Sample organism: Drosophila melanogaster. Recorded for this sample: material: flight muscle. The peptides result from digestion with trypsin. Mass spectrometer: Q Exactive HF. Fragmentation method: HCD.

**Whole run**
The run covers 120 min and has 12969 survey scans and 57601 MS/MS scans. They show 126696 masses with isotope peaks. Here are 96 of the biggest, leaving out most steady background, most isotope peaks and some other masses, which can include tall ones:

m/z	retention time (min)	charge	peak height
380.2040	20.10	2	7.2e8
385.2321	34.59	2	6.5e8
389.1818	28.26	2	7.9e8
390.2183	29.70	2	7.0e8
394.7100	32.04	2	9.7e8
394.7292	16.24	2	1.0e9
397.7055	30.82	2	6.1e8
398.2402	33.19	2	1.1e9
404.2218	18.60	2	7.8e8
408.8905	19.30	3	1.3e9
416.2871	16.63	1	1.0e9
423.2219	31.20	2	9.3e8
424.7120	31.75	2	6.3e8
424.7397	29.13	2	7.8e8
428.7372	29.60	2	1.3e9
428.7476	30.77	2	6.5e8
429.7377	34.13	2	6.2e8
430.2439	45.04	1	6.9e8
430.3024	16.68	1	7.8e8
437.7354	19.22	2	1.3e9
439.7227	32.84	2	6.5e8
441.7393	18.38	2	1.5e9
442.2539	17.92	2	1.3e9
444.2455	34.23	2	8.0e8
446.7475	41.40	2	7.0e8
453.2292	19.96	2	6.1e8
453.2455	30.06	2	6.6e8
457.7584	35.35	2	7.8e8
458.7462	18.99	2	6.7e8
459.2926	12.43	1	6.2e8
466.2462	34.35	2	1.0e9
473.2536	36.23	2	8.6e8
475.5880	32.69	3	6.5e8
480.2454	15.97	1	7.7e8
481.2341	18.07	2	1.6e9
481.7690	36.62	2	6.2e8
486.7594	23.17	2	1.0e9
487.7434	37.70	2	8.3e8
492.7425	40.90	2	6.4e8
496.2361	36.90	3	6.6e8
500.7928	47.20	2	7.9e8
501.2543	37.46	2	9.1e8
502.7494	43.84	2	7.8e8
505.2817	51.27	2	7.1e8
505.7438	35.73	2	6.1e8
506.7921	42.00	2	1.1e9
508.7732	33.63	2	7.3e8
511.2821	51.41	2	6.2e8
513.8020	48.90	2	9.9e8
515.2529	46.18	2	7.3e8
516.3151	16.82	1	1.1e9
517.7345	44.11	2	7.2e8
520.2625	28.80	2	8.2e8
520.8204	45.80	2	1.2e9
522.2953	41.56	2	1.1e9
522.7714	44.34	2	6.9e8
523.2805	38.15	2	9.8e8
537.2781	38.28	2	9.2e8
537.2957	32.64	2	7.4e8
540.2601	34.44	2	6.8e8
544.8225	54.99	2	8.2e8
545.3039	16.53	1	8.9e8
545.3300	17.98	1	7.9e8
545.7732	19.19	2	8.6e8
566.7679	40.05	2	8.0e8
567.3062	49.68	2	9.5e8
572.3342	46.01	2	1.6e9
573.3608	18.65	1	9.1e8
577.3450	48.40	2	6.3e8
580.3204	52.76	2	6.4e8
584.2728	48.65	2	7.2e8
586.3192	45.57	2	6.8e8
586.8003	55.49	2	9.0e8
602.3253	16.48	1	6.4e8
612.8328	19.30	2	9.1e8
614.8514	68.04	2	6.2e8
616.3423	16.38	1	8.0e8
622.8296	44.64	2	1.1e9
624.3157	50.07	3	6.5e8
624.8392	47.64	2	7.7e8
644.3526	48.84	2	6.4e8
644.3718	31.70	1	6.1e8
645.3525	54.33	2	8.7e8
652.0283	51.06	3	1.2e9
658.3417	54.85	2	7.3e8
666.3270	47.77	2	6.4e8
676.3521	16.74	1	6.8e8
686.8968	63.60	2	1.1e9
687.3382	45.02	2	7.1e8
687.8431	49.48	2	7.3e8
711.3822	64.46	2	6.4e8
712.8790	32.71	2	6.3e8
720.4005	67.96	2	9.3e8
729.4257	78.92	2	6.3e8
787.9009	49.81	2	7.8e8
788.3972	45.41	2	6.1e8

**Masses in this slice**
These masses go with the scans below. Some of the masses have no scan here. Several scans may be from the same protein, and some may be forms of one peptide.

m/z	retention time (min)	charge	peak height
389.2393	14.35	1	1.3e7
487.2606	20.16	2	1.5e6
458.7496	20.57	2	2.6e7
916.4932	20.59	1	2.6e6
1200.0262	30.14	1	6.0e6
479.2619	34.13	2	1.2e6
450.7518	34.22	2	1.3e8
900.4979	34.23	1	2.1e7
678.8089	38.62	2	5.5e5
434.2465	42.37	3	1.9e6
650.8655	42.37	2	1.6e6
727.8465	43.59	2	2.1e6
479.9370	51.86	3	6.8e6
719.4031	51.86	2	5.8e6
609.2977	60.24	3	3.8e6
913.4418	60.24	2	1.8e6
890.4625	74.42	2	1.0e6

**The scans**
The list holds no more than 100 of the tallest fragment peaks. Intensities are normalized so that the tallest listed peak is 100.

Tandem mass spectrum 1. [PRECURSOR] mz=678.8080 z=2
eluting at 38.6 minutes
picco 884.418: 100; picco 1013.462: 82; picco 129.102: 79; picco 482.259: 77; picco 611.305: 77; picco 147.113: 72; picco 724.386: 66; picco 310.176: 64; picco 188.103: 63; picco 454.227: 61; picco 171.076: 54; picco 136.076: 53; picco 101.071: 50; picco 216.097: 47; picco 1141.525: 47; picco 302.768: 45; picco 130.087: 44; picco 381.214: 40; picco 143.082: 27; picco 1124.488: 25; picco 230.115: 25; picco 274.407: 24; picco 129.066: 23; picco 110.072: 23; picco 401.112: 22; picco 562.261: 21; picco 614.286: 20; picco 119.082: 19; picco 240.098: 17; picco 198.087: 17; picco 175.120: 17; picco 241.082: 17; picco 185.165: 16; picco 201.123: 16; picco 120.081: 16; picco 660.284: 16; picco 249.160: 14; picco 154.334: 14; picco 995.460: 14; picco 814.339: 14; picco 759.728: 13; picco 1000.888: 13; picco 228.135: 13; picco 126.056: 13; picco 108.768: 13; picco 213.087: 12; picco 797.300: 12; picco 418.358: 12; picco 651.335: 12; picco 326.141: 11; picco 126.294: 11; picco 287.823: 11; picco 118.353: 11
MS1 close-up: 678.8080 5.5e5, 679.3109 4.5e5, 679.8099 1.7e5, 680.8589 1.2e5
Sequence: NTQEC[+57.0215]IETAYK (very strong, 99%)
Source protein: glycerol kinase (Dmel\CG8298, Q7JY99)
Fragment assignments: {"101.07": "imm Q", "129.10": "y1-H2O", "130.09": "y1-NH3", "136.08": "imm Y", "147.11": "y1", "188.10": "a2", "198.09": "b2-H2O", "216.10": "b2", "230.12": "int. TQ", "310.18": "y2", "326.14": "b3-H2O", "381.21": "y3", "482.26": "y4", "562.26": "y9-H2O^2+", "611.31": "y5", "724.39": "y6", "884.42": "y7", "995.46": "y8-H2O", "1013.46": "y8", "1124.49": "y9-NH3", "1141.53": "y9"}

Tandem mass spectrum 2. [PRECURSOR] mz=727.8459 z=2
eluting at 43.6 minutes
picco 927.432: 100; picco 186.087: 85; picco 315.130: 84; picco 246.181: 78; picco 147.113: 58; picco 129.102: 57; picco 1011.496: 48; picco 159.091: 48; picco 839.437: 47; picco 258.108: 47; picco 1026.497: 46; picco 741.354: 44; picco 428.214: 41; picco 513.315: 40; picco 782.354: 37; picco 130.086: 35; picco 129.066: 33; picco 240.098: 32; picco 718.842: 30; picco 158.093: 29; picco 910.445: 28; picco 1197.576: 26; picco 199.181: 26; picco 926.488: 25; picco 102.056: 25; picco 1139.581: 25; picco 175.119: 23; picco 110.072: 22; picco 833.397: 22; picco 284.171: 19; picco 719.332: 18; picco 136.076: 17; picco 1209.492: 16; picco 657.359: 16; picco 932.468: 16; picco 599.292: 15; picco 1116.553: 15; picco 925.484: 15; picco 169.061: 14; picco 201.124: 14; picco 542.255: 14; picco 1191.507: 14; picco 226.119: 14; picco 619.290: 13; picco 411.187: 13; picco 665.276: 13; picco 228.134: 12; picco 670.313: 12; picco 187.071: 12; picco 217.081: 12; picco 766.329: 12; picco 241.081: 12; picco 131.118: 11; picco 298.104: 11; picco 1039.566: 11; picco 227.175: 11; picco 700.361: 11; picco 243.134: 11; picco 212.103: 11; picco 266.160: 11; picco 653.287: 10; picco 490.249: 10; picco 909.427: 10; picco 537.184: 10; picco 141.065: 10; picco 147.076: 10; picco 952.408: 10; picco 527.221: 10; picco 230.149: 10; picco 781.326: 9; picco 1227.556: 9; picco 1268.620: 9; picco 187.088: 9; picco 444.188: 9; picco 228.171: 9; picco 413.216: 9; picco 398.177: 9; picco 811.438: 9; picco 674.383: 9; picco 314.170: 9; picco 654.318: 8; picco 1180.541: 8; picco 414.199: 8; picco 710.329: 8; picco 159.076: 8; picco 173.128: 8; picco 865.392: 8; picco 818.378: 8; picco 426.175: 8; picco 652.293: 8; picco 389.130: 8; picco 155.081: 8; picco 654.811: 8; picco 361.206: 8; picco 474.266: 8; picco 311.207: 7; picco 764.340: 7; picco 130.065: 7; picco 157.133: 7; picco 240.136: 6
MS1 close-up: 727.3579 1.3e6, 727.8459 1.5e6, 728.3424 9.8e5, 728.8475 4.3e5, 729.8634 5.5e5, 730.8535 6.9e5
Sequence: EQWTKYEEDVK (very strong, 99%)
Source protein: Cytochrome b-c1 complex subunit 7 (UQCR-14, Q9VXI6)
Fragment assignments: {"102.06": "a1", "129.10": "y1-H2O", "130.09": "y1-NH3", "136.08": "imm Y", "147.11": "y1", "159.09": "imm W", "228.17": "y2-H2O", "240.10": "b2-H2O", "241.08": "b2-NH3", "246.18": "y2", "258.11": "b2", "361.21": "y3", "426.18": "b3-H2O", "444.19": "b3", "490.25": "y4", "527.22": "b4-H2O", "537.18": "int. YEED", "599.29": "y9^2+", "619.29": "y5", "654.32": "y10-H2O^2+", "654.81": "y10-NH3^2+", "718.84": "prec-H2O^2+", "719.33": "prec-NH3^2+", "764.34": "y6-H2O", "782.35": "y6", "818.38": "b6-H2O", "910.45": "y7", "1011.50": "y8", "1180.54": "y9-NH3", "1191.51": "b9-H2O", "1197.58": "y9", "1209.49": "b9"}

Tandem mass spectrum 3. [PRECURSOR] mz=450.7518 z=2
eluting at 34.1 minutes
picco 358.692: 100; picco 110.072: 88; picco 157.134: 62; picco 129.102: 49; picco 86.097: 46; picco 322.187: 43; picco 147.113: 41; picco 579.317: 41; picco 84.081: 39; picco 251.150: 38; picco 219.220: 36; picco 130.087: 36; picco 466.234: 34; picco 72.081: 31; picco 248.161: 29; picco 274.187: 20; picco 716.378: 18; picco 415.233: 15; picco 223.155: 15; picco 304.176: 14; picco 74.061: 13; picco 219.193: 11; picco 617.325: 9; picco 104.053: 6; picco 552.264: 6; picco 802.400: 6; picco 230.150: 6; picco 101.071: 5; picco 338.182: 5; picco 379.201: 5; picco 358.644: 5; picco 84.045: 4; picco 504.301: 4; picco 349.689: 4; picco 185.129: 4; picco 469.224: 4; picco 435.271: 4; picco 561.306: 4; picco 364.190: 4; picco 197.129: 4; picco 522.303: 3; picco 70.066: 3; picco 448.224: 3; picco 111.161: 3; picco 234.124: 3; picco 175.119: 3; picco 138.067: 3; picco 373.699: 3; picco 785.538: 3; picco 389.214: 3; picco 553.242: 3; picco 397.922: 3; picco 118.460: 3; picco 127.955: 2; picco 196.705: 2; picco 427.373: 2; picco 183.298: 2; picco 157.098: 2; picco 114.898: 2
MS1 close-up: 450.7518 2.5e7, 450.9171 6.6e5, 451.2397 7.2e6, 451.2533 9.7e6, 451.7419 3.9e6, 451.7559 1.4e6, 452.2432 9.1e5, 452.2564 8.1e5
Sequence: ALHLSMTK (very strong, 99%)
Source protein: Cytochrome b-c1 complex subunit 7 (UQCR-14, Q9VXI6)
Fragment assignments: {"74.06": "imm T", "84.08": "imm K-NH3", "86.10": "imm L/I", "104.05": "imm M", "110.07": "imm H", "129.10": "y1-H2O", "130.09": "y1-NH3", "147.11": "y1", "157.13": "a2", "185.13": "b2", "223.16": "int. LH-CO", "230.15": "y2-H2O", "248.16": "y2", "251.15": "int. LH", "304.18": "b3-H2O", "322.19": "b3", "338.18": "int. HLS", "349.69": "y6-H2O^2+", "358.69": "y6^2+", "379.20": "y3", "415.23": "y7^2+", "435.27": "b4", "448.22": "y4-H2O", "466.23": "y4", "469.22": "int. HLSM", "522.30": "b5", "561.31": "y5-H2O", "579.32": "y5", "716.38": "y6"}

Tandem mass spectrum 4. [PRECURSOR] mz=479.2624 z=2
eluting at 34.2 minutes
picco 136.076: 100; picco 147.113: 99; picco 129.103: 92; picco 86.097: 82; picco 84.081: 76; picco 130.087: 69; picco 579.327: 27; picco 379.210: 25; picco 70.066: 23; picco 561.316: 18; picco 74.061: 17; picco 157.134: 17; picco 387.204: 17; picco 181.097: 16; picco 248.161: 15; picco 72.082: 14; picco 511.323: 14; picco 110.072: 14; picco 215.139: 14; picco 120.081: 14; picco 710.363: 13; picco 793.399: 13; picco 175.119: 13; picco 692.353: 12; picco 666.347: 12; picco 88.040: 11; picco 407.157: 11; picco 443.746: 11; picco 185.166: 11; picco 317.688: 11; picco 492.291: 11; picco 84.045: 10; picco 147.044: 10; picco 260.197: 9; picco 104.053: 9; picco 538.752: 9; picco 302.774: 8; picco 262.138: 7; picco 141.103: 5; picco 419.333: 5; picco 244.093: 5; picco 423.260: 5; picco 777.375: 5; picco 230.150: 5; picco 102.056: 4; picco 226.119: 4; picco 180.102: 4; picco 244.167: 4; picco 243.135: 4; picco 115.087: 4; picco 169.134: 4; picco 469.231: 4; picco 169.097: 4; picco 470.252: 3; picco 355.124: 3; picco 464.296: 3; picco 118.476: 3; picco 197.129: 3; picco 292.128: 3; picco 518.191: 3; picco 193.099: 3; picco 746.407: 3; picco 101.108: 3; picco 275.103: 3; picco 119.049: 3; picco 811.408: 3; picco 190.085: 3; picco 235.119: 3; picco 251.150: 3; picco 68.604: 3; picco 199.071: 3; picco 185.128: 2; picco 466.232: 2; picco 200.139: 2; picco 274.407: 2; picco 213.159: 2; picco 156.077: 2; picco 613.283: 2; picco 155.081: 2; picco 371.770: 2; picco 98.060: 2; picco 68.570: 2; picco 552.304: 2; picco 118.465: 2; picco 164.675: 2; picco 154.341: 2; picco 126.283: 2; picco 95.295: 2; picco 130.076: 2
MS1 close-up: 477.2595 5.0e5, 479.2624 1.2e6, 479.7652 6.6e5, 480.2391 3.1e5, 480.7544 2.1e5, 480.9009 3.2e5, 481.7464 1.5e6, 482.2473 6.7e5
Relative to scan 3, the neutral mass is about 57.02 Da heavier. The peaks in common include scan 3's b2, y1, y2 and y4. Shifted by that mass, divided by the ion's charge: scan 3's b3 to 379.21, b4 to 492.29, b5 to 579.33, y6^2+ to 387.20, y7^2+ to 443.75.
Sequence: ALH[+57.0215]LSMTK (strong, 90%)
Source protein: Cytochrome b-c1 complex subunit 7 (UQCR-14, Q9VXI6)
Fragment assignments: {"74.06": "imm T", "84.08": "imm K-NH3", "86.10": "imm L/I", "101.11": "imm K", "104.05": "imm M", "110.07": "imm H", "129.10": "y1-H2O", "130.09": "y1-NH3", "147.11": "y1", "157.13": "a2", "185.13": "b2", "230.15": "y2-H2O", "248.16": "y2", "379.21": "b3", "387.20": "y6^2+", "443.75": "y7^2+", "464.30": "a4", "466.23": "y4", "470.25": "prec-H2O^2+", "492.29": "b4", "561.32": "b5-H2O", "579.33": "b5", "692.35": "b6-H2O", "710.36": "b6", "793.40": "b7-H2O", "811.41": "b7"}

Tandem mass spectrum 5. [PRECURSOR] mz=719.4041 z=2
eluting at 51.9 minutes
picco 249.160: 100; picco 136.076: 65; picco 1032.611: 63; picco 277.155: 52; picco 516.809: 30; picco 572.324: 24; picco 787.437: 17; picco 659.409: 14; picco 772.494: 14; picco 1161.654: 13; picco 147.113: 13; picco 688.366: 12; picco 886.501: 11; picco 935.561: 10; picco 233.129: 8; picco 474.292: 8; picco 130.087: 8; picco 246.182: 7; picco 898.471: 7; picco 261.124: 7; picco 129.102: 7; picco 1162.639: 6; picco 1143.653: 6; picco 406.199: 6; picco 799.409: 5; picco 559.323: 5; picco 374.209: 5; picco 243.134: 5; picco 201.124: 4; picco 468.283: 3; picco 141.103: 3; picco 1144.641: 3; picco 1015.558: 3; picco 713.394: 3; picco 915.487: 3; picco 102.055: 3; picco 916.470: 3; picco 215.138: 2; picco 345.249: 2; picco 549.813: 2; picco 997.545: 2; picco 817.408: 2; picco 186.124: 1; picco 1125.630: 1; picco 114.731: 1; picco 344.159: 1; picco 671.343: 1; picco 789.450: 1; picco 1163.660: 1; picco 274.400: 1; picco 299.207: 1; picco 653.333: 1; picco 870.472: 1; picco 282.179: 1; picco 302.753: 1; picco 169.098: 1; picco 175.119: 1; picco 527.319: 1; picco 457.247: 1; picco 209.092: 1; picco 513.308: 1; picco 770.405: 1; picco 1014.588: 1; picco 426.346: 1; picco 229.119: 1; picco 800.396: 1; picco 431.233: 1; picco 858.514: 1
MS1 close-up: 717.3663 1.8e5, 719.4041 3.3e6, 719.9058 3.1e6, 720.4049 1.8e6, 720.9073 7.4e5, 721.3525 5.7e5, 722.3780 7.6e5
Sequence: YLEPYLK[+57.0215]EVVK (moderate, 75%)
Source protein: Cytochrome b-c1 complex subunit 7 (UQCR-14, Q9VXI6), if the peptide is right
Fragment assignments: {"102.06": "imm E", "129.10": "y1-H2O", "130.09": "y1-NH3", "136.08": "imm Y", "147.11": "y1", "201.12": "int. EV-CO", "215.14": "int. LE-CO", "229.12": "int. EV", "233.13": "int. PY-CO", "243.13": "int. LE", "246.18": "y2", "249.16": "a2", "261.12": "int. PY", "277.16": "b2", "299.21": "int. LK[+57.0215]", "345.25": "y3", "374.21": "int. PYL", "406.20": "b3", "468.28": "y7^2+", "474.29": "y4", "516.81": "y8^2+", "527.32": "int. LK[+57.0215]EV", "559.32": "int. PYLK[+57.0215]", "572.32": "y9-H2O^2+", "659.41": "y5", "688.37": "int. PYLK[+57.0215]E", "772.49": "y6", "787.44": "int. PYLK[+57.0215]EV", "935.56": "y7", "1032.61": "y8", "1143.65": "y9-H2O", "1161.65": "y9"}

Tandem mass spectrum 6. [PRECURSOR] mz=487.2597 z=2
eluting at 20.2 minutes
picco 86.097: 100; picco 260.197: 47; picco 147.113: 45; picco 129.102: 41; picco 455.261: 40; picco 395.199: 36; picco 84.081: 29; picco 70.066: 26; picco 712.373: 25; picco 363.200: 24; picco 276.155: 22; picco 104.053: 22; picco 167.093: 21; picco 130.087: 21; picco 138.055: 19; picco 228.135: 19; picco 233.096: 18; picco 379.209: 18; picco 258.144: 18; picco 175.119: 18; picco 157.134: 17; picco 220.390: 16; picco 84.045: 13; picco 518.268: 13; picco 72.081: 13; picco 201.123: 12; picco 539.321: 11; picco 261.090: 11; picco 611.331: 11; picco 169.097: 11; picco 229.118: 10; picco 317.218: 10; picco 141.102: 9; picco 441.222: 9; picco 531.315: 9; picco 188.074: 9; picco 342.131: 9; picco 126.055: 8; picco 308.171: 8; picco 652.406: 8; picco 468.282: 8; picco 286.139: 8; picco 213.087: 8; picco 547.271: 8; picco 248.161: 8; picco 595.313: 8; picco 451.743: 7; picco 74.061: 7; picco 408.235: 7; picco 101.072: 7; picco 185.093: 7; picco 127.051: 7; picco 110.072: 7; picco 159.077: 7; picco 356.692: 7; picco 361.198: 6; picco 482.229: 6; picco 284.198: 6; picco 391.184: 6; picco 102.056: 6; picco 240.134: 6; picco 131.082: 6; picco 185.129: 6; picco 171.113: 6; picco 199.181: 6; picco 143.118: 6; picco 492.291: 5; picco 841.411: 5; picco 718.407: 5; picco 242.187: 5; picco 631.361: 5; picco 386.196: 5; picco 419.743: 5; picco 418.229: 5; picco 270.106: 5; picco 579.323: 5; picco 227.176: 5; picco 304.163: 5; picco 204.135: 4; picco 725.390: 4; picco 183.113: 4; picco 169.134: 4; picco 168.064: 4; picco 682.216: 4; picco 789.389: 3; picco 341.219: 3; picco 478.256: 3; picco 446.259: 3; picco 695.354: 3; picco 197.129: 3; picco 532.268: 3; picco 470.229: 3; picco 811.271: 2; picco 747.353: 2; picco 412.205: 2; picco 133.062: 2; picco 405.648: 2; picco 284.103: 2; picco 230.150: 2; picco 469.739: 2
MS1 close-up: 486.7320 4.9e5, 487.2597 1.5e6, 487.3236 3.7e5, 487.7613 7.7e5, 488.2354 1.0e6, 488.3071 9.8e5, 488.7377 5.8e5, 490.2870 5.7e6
Relative to scan 4, this peptide measures about 15.99 Da heavier. The peaks in common include scan 4's b2, b3, b4, b5, y1 and y2. Shifted by that mass, divided by the ion's charge: scan 4's y4 to 482.23, y7^2+ to 451.74.
Sequence: ALH[+57.0215]LSM[+15.9949]TK (strong, 90%)
Source protein: Cytochrome b-c1 complex subunit 7 (UQCR-14, Q9VXI6)
Fragment assignments: {"74.06": "imm T", "84.08": "imm K-NH3", "86.10": "imm L/I", "104.05": "imm M", "110.07": "imm H", "129.10": "y1-H2O", "130.09": "y1-NH3", "147.11": "y1", "157.13": "a2", "185.13": "b2", "230.15": "y2-H2O", "248.16": "y2", "361.20": "b3-H2O", "379.21": "b3", "386.20": "y6-H2O^2+", "395.20": "y3", "418.23": "y4-CH4SO", "419.74": "y7-CH4SO^2+", "451.74": "y7^2+", "455.26": "prec-CH4SO^2+", "478.26": "prec-H2O^2+", "482.23": "y4", "492.29": "b4", "531.32": "y5-CH4SO", "579.32": "b5", "595.31": "y5", "725.39": "y6-CH4SO", "789.39": "y6"}

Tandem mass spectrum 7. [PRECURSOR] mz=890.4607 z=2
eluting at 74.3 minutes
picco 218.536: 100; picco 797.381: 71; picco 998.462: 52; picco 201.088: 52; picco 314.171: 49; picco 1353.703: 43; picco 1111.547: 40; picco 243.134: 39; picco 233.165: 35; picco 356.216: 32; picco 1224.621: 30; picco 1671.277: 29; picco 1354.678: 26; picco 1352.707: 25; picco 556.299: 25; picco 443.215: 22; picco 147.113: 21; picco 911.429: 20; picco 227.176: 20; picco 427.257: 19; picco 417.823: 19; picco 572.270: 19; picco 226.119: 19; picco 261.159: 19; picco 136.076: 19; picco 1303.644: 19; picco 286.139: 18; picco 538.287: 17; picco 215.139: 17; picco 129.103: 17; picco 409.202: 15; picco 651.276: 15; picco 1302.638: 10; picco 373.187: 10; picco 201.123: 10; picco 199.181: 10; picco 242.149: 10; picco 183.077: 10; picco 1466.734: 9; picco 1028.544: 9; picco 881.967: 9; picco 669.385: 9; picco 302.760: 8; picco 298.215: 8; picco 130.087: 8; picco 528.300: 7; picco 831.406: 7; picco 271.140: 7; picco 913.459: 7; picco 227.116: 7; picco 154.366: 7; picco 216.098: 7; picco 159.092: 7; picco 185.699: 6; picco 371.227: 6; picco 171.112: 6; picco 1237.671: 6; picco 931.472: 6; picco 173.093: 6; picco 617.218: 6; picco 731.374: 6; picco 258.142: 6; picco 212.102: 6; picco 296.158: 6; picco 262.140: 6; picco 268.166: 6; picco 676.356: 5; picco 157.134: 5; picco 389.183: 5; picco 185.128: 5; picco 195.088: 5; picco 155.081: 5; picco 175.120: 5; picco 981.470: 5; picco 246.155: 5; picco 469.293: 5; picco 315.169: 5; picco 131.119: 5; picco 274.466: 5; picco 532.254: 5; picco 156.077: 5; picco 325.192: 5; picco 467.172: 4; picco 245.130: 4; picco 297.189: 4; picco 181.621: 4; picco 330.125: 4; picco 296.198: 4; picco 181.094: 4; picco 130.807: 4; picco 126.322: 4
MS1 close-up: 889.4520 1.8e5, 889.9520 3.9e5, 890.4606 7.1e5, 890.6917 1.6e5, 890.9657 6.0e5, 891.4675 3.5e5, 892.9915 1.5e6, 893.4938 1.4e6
Sequence: EAILEILSNPQYFDK (very strong, 99%)
Source protein: UDP-glycosyltransferase family 37 member A2 (Ugt37A2, Q9VG30)
Fragment assignments: {"129.10": "y1-H2O", "130.09": "y1-NH3", "136.08": "imm Y", "147.11": "y1", "157.13": "int. AI-CO", "173.09": "a2", "183.08": "b2-H2O", "185.13": "int. AI", "199.18": "int. IL-CO", "201.09": "b2", "201.12": "int. LS", "212.10": "int. NP", "215.14": "int. LE-CO", "226.12": "int. PQ", "227.18": "int. IL", "243.13": "int. LE", "262.14": "y2", "296.16": "b3-H2O", "298.22": "int. AIL", "314.17": "b3", "315.17": "int. LSN", "356.22": "int. ILE", "389.18": "int. PQY", "409.20": "y3", "427.26": "b4", "538.29": "b5-H2O", "556.30": "b5", "572.27": "y4", "651.28": "int. PQYFD", "669.39": "b6", "797.38": "y6", "911.43": "y7", "998.46": "y8", "1111.55": "y9", "1224.62": "y10", "1353.70": "b12-H2O", "1354.68": "b12-NH3"}

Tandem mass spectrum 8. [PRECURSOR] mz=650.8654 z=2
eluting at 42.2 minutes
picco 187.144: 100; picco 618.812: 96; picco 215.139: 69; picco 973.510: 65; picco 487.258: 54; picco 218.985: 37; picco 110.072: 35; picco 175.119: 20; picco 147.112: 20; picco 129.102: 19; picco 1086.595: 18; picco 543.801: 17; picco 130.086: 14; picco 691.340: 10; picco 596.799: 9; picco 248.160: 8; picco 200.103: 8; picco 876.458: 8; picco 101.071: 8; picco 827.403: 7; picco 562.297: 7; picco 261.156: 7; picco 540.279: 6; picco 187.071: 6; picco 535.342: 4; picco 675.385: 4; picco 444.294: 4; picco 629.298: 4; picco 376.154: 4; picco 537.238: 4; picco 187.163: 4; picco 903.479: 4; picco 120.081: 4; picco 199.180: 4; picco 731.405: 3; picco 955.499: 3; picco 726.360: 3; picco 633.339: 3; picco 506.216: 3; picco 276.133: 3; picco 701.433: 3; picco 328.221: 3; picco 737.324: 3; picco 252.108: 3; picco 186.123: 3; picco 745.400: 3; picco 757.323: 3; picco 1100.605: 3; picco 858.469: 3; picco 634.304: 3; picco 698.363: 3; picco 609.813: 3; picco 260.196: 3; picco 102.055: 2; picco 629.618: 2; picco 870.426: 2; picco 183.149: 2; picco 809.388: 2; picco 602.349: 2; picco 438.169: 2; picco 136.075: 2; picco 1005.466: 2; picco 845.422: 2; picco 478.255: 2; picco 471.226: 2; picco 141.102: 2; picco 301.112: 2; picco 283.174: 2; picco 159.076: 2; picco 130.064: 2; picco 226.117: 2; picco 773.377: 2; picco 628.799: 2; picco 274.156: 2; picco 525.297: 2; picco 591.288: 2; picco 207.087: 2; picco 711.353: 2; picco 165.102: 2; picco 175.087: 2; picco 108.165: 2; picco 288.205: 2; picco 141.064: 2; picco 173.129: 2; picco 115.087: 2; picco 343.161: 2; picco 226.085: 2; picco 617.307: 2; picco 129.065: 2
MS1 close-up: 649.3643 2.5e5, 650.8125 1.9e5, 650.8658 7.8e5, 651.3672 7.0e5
Sequence: TILPK[+57.0215]EQWTK (moderate, 75%)
Source protein: Cytochrome b-c1 complex subunit 7 (UQCR-14, Q9VXI6), if the peptide is right
Fragment assignments: {"101.07": "imm Q", "102.06": "imm E", "129.10": "y1-H2O", "130.09": "y1-NH3", "147.11": "y1", "187.14": "a2", "215.14": "b2", "248.16": "y2", "283.17": "int. PK[+57.0215]", "328.22": "b3", "478.26": "y7-H2O^2+", "487.26": "y7^2+", "540.28": "int. PK[+57.0215]EQ", "543.80": "y8^2+", "562.30": "y4", "629.30": "int. K[+57.0215]EQW", "691.34": "y5", "726.36": "int. PK[+57.0215]EQW", "827.40": "int. PK[+57.0215]EQWT", "876.46": "y6", "955.50": "y7-H2O", "973.51": "y7", "1086.60": "y8"}

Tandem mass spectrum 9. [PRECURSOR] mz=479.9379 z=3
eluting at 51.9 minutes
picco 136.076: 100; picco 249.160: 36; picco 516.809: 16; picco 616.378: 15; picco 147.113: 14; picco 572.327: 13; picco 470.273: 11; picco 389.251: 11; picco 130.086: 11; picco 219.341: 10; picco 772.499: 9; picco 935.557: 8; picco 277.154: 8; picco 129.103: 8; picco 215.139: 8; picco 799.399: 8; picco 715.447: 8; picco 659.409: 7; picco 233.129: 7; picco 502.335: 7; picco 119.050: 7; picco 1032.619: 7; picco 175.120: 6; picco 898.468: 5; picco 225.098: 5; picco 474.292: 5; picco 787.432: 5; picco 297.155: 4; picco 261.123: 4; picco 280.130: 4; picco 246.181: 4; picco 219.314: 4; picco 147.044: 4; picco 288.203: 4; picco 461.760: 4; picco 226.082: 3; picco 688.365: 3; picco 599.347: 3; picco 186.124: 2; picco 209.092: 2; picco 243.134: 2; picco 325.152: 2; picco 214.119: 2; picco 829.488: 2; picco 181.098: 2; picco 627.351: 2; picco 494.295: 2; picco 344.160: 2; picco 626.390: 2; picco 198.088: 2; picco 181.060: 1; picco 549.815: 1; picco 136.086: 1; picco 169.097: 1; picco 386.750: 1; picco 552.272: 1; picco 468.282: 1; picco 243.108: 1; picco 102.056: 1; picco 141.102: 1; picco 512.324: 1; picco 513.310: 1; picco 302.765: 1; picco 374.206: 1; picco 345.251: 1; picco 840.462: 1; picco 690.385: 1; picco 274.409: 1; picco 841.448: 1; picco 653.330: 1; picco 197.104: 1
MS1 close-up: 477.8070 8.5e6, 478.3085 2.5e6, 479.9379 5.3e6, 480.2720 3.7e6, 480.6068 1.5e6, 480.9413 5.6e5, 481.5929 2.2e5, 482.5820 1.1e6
Sequence: YLEPYLK[+57.0215]EVVK (moderate, 75%)
Source protein: Cytochrome b-c1 complex subunit 7 (UQCR-14, Q9VXI6), if the peptide is right
Fragment assignments: {"102.06": "imm E", "129.10": "y1-H2O", "130.09": "y1-NH3", "136.08": "imm Y", "147.11": "y1", "215.14": "int. LE-CO", "233.13": "int. PY-CO", "243.13": "int. LE", "246.18": "y2", "249.16": "a2", "261.12": "int. PY", "277.15": "b2", "345.25": "y3", "374.21": "int. PYL", "386.75": "y6^2+", "468.28": "y7^2+", "474.29": "y4", "516.81": "y8^2+", "572.33": "y9-H2O^2+", "659.41": "y5", "688.37": "int. PYLK[+57.0215]E", "772.50": "y6", "787.43": "int. PYLK[+57.0215]EV", "935.56": "y7", "1032.62": "y8"}

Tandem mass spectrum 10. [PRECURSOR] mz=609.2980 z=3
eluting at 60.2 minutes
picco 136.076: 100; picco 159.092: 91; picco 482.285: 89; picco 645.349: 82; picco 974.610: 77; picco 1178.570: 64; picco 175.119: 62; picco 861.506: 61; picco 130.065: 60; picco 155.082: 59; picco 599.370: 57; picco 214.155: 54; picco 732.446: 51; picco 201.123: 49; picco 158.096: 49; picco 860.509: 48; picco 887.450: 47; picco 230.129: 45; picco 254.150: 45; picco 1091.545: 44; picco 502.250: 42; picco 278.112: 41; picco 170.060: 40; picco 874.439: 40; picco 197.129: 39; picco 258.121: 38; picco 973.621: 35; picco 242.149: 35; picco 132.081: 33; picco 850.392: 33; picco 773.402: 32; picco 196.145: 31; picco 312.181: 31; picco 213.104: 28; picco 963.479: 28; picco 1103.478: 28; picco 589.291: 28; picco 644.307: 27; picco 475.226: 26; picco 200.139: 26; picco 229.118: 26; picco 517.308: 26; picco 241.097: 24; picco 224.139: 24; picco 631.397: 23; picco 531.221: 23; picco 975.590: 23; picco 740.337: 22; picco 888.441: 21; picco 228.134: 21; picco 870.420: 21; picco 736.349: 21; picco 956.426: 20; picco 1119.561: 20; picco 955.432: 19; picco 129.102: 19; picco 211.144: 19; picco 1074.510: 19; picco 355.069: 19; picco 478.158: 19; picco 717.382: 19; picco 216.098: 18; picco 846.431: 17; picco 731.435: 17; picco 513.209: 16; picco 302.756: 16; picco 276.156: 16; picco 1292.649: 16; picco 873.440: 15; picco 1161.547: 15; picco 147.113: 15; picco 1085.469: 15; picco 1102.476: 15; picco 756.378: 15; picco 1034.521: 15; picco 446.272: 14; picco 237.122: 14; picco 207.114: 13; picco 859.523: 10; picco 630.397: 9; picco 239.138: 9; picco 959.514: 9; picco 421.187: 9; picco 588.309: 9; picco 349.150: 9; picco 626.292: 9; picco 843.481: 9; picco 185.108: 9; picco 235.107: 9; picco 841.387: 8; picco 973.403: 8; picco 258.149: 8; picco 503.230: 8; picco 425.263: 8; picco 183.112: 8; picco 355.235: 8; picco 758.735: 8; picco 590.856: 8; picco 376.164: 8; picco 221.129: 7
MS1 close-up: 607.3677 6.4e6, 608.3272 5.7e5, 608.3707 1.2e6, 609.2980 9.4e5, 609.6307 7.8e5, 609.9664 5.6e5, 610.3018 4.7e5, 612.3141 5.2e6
Sequence: WAYNLSGFNQYGLHR (very strong, 99%)
Source protein: Cytochrome b-c1 complex subunit 7 (UQCR-14, Q9VXI6)
Fragment assignments: {"136.08": "imm Y", "159.09": "imm W", "175.12": "y1", "230.13": "a2", "258.12": "b2", "312.18": "y2", "349.15": "int. AYN", "421.19": "b3", "425.26": "y3", "482.29": "y4", "645.35": "y5", "756.38": "y6-NH3", "773.40": "y6", "870.42": "y7-NH3", "887.45": "y7", "1034.52": "y8", "1074.51": "y9-NH3", "1091.55": "y9", "1161.55": "y10-NH3", "1178.57": "y10"}

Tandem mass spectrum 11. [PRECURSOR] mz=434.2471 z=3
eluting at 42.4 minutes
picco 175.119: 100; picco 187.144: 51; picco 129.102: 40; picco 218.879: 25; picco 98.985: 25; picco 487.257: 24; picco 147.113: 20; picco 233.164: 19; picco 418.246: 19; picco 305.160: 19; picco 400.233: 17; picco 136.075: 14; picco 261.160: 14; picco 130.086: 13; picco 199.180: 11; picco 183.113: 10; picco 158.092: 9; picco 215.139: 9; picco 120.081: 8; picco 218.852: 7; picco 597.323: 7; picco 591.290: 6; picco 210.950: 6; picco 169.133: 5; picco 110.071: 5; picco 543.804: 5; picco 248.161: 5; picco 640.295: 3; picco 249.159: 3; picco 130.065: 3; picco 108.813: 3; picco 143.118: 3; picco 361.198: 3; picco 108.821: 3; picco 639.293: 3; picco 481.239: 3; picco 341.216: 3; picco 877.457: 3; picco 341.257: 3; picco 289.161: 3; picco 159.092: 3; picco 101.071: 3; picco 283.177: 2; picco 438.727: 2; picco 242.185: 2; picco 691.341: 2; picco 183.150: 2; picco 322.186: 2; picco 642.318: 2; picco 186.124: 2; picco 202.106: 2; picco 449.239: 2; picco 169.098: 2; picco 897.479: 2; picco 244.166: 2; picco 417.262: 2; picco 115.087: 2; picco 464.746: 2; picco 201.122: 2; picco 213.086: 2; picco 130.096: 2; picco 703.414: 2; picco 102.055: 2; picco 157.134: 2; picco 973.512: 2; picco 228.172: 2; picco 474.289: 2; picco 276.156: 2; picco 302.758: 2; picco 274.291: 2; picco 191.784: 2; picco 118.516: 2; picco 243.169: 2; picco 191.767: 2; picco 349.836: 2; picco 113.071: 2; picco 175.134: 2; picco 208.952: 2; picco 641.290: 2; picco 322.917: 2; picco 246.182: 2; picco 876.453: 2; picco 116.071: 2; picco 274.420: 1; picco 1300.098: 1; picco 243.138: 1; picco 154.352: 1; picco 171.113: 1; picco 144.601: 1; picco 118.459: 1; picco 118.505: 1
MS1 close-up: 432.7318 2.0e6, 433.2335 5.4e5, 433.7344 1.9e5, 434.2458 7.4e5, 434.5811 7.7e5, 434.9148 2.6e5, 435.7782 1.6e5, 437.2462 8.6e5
Sequence: TILPK[+57.0215]EQWTK (moderate, 75%)
Source protein: Cytochrome b-c1 complex subunit 7 (UQCR-14, Q9VXI6), if the peptide is right
Fragment assignments: {"101.07": "imm Q", "102.06": "imm E", "116.07": "y2-NH3^2+", "129.10": "y1-H2O", "130.09": "y1-NH3", "147.11": "y1", "159.09": "imm W", "187.14": "a2", "215.14": "b2", "248.16": "y2", "438.73": "y6^2+", "487.26": "y7^2+", "543.80": "y8^2+", "691.34": "y5", "876.45": "y6", "973.51": "y7"}

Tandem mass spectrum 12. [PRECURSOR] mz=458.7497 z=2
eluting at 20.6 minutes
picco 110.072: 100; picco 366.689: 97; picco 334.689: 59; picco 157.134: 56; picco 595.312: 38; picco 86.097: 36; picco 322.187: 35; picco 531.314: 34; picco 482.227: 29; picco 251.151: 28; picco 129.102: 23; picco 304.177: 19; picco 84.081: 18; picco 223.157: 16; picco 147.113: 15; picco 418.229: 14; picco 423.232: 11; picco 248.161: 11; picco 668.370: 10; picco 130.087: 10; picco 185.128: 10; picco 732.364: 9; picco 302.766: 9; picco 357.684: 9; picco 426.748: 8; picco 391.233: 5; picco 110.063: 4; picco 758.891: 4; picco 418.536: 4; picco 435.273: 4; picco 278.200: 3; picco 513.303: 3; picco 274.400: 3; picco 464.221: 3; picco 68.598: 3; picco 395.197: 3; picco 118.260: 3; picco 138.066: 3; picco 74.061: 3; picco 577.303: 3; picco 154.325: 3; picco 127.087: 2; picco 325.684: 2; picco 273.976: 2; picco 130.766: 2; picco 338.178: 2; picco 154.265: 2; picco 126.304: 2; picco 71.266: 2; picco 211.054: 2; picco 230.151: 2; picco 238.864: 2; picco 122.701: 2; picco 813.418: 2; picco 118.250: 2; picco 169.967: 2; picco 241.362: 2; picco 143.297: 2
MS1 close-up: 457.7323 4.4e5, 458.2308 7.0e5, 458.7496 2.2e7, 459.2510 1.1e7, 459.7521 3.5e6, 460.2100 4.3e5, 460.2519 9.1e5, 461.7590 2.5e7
Relative to scan 6, this peptide measures about 57.02 Da lighter. Shared peaks include scan 6's b2, y1, y2, y3, y4 and y5. Moved by the same mass, divided by the ion's charge: scan 6's b3 to 322.19, b4 to 435.27, y6 to 732.36, y7^2+ to 423.23.
Sequence: ALHLSM[+15.9949]TK (very strong, 99%)
Source protein: Cytochrome b-c1 complex subunit 7 (UQCR-14, Q9VXI6)
Fragment assignments: {"74.06": "imm T", "84.08": "imm K-NH3", "86.10": "imm L/I", "110.07": "imm H", "129.10": "y1-H2O", "130.09": "y1-NH3", "147.11": "y1", "157.13": "a2", "185.13": "b2", "223.16": "int. LH-CO", "230.15": "y2-H2O", "248.16": "y2", "251.15": "int. LH", "304.18": "b3-H2O", "322.19": "b3", "334.69": "y6-CH4SO^2+", "357.68": "y6-H2O^2+", "366.69": "y6^2+", "391.23": "y7-CH4SO^2+", "395.20": "y3", "418.23": "y4-CH4SO", "423.23": "y7^2+", "426.75": "prec-CH4SO^2+", "435.27": "b4", "464.22": "y4-H2O", "482.23": "y4", "531.31": "y5-CH4SO", "577.30": "y5-H2O", "595.31": "y5", "668.37": "y6-CH4SO", "732.36": "y6"}

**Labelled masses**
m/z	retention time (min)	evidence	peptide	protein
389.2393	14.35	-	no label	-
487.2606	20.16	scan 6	ALH[+57.0215]LSM[+15.9949]TK	UQCR-14
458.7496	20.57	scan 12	ALHLSM[+15.9949]TK	UQCR-14
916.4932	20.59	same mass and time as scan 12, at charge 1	ALHLSM[+15.9949]TK	UQCR-14
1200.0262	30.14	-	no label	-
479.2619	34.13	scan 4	ALH[+57.0215]LSMTK	UQCR-14
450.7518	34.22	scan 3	ALHLSMTK	UQCR-14
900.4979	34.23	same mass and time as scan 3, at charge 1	ALHLSMTK	UQCR-14
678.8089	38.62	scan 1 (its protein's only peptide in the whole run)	NTQEC[+57.0215]IETAYK	glycerol kinase (Q7JY99) (rests on one peptide)
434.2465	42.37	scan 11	TILPK[+57.0215]EQWTK (uncertain)	UQCR-14, if the peptide is right
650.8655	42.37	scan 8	TILPK[+57.0215]EQWTK (uncertain)	UQCR-14, if the peptide is right
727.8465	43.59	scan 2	EQWTKYEEDVK	UQCR-14
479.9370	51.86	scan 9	YLEPYLK[+57.0215]EVVK (uncertain)	UQCR-14, if the peptide is right
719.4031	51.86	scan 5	YLEPYLK[+57.0215]EVVK (uncertain)	UQCR-14, if the peptide is right
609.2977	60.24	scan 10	WAYNLSGFNQYGLHR	UQCR-14
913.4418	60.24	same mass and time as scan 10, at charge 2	WAYNLSGFNQYGLHR	UQCR-14
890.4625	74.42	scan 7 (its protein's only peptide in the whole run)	EAILEILSNPQYFDK	Ugt37A2 (rests on one peptide)

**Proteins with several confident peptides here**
- Scans 2, 3, 4, 6, 10 and 12: 3 peptides of Cytochrome b-c1 complex subunit 7 (UQCR-14, Q9VXI6). These scans cover residues 19-33, 65-72 and 78-88 of its 111 residues. Scans 5, 8, 9 and 11 may belong here too.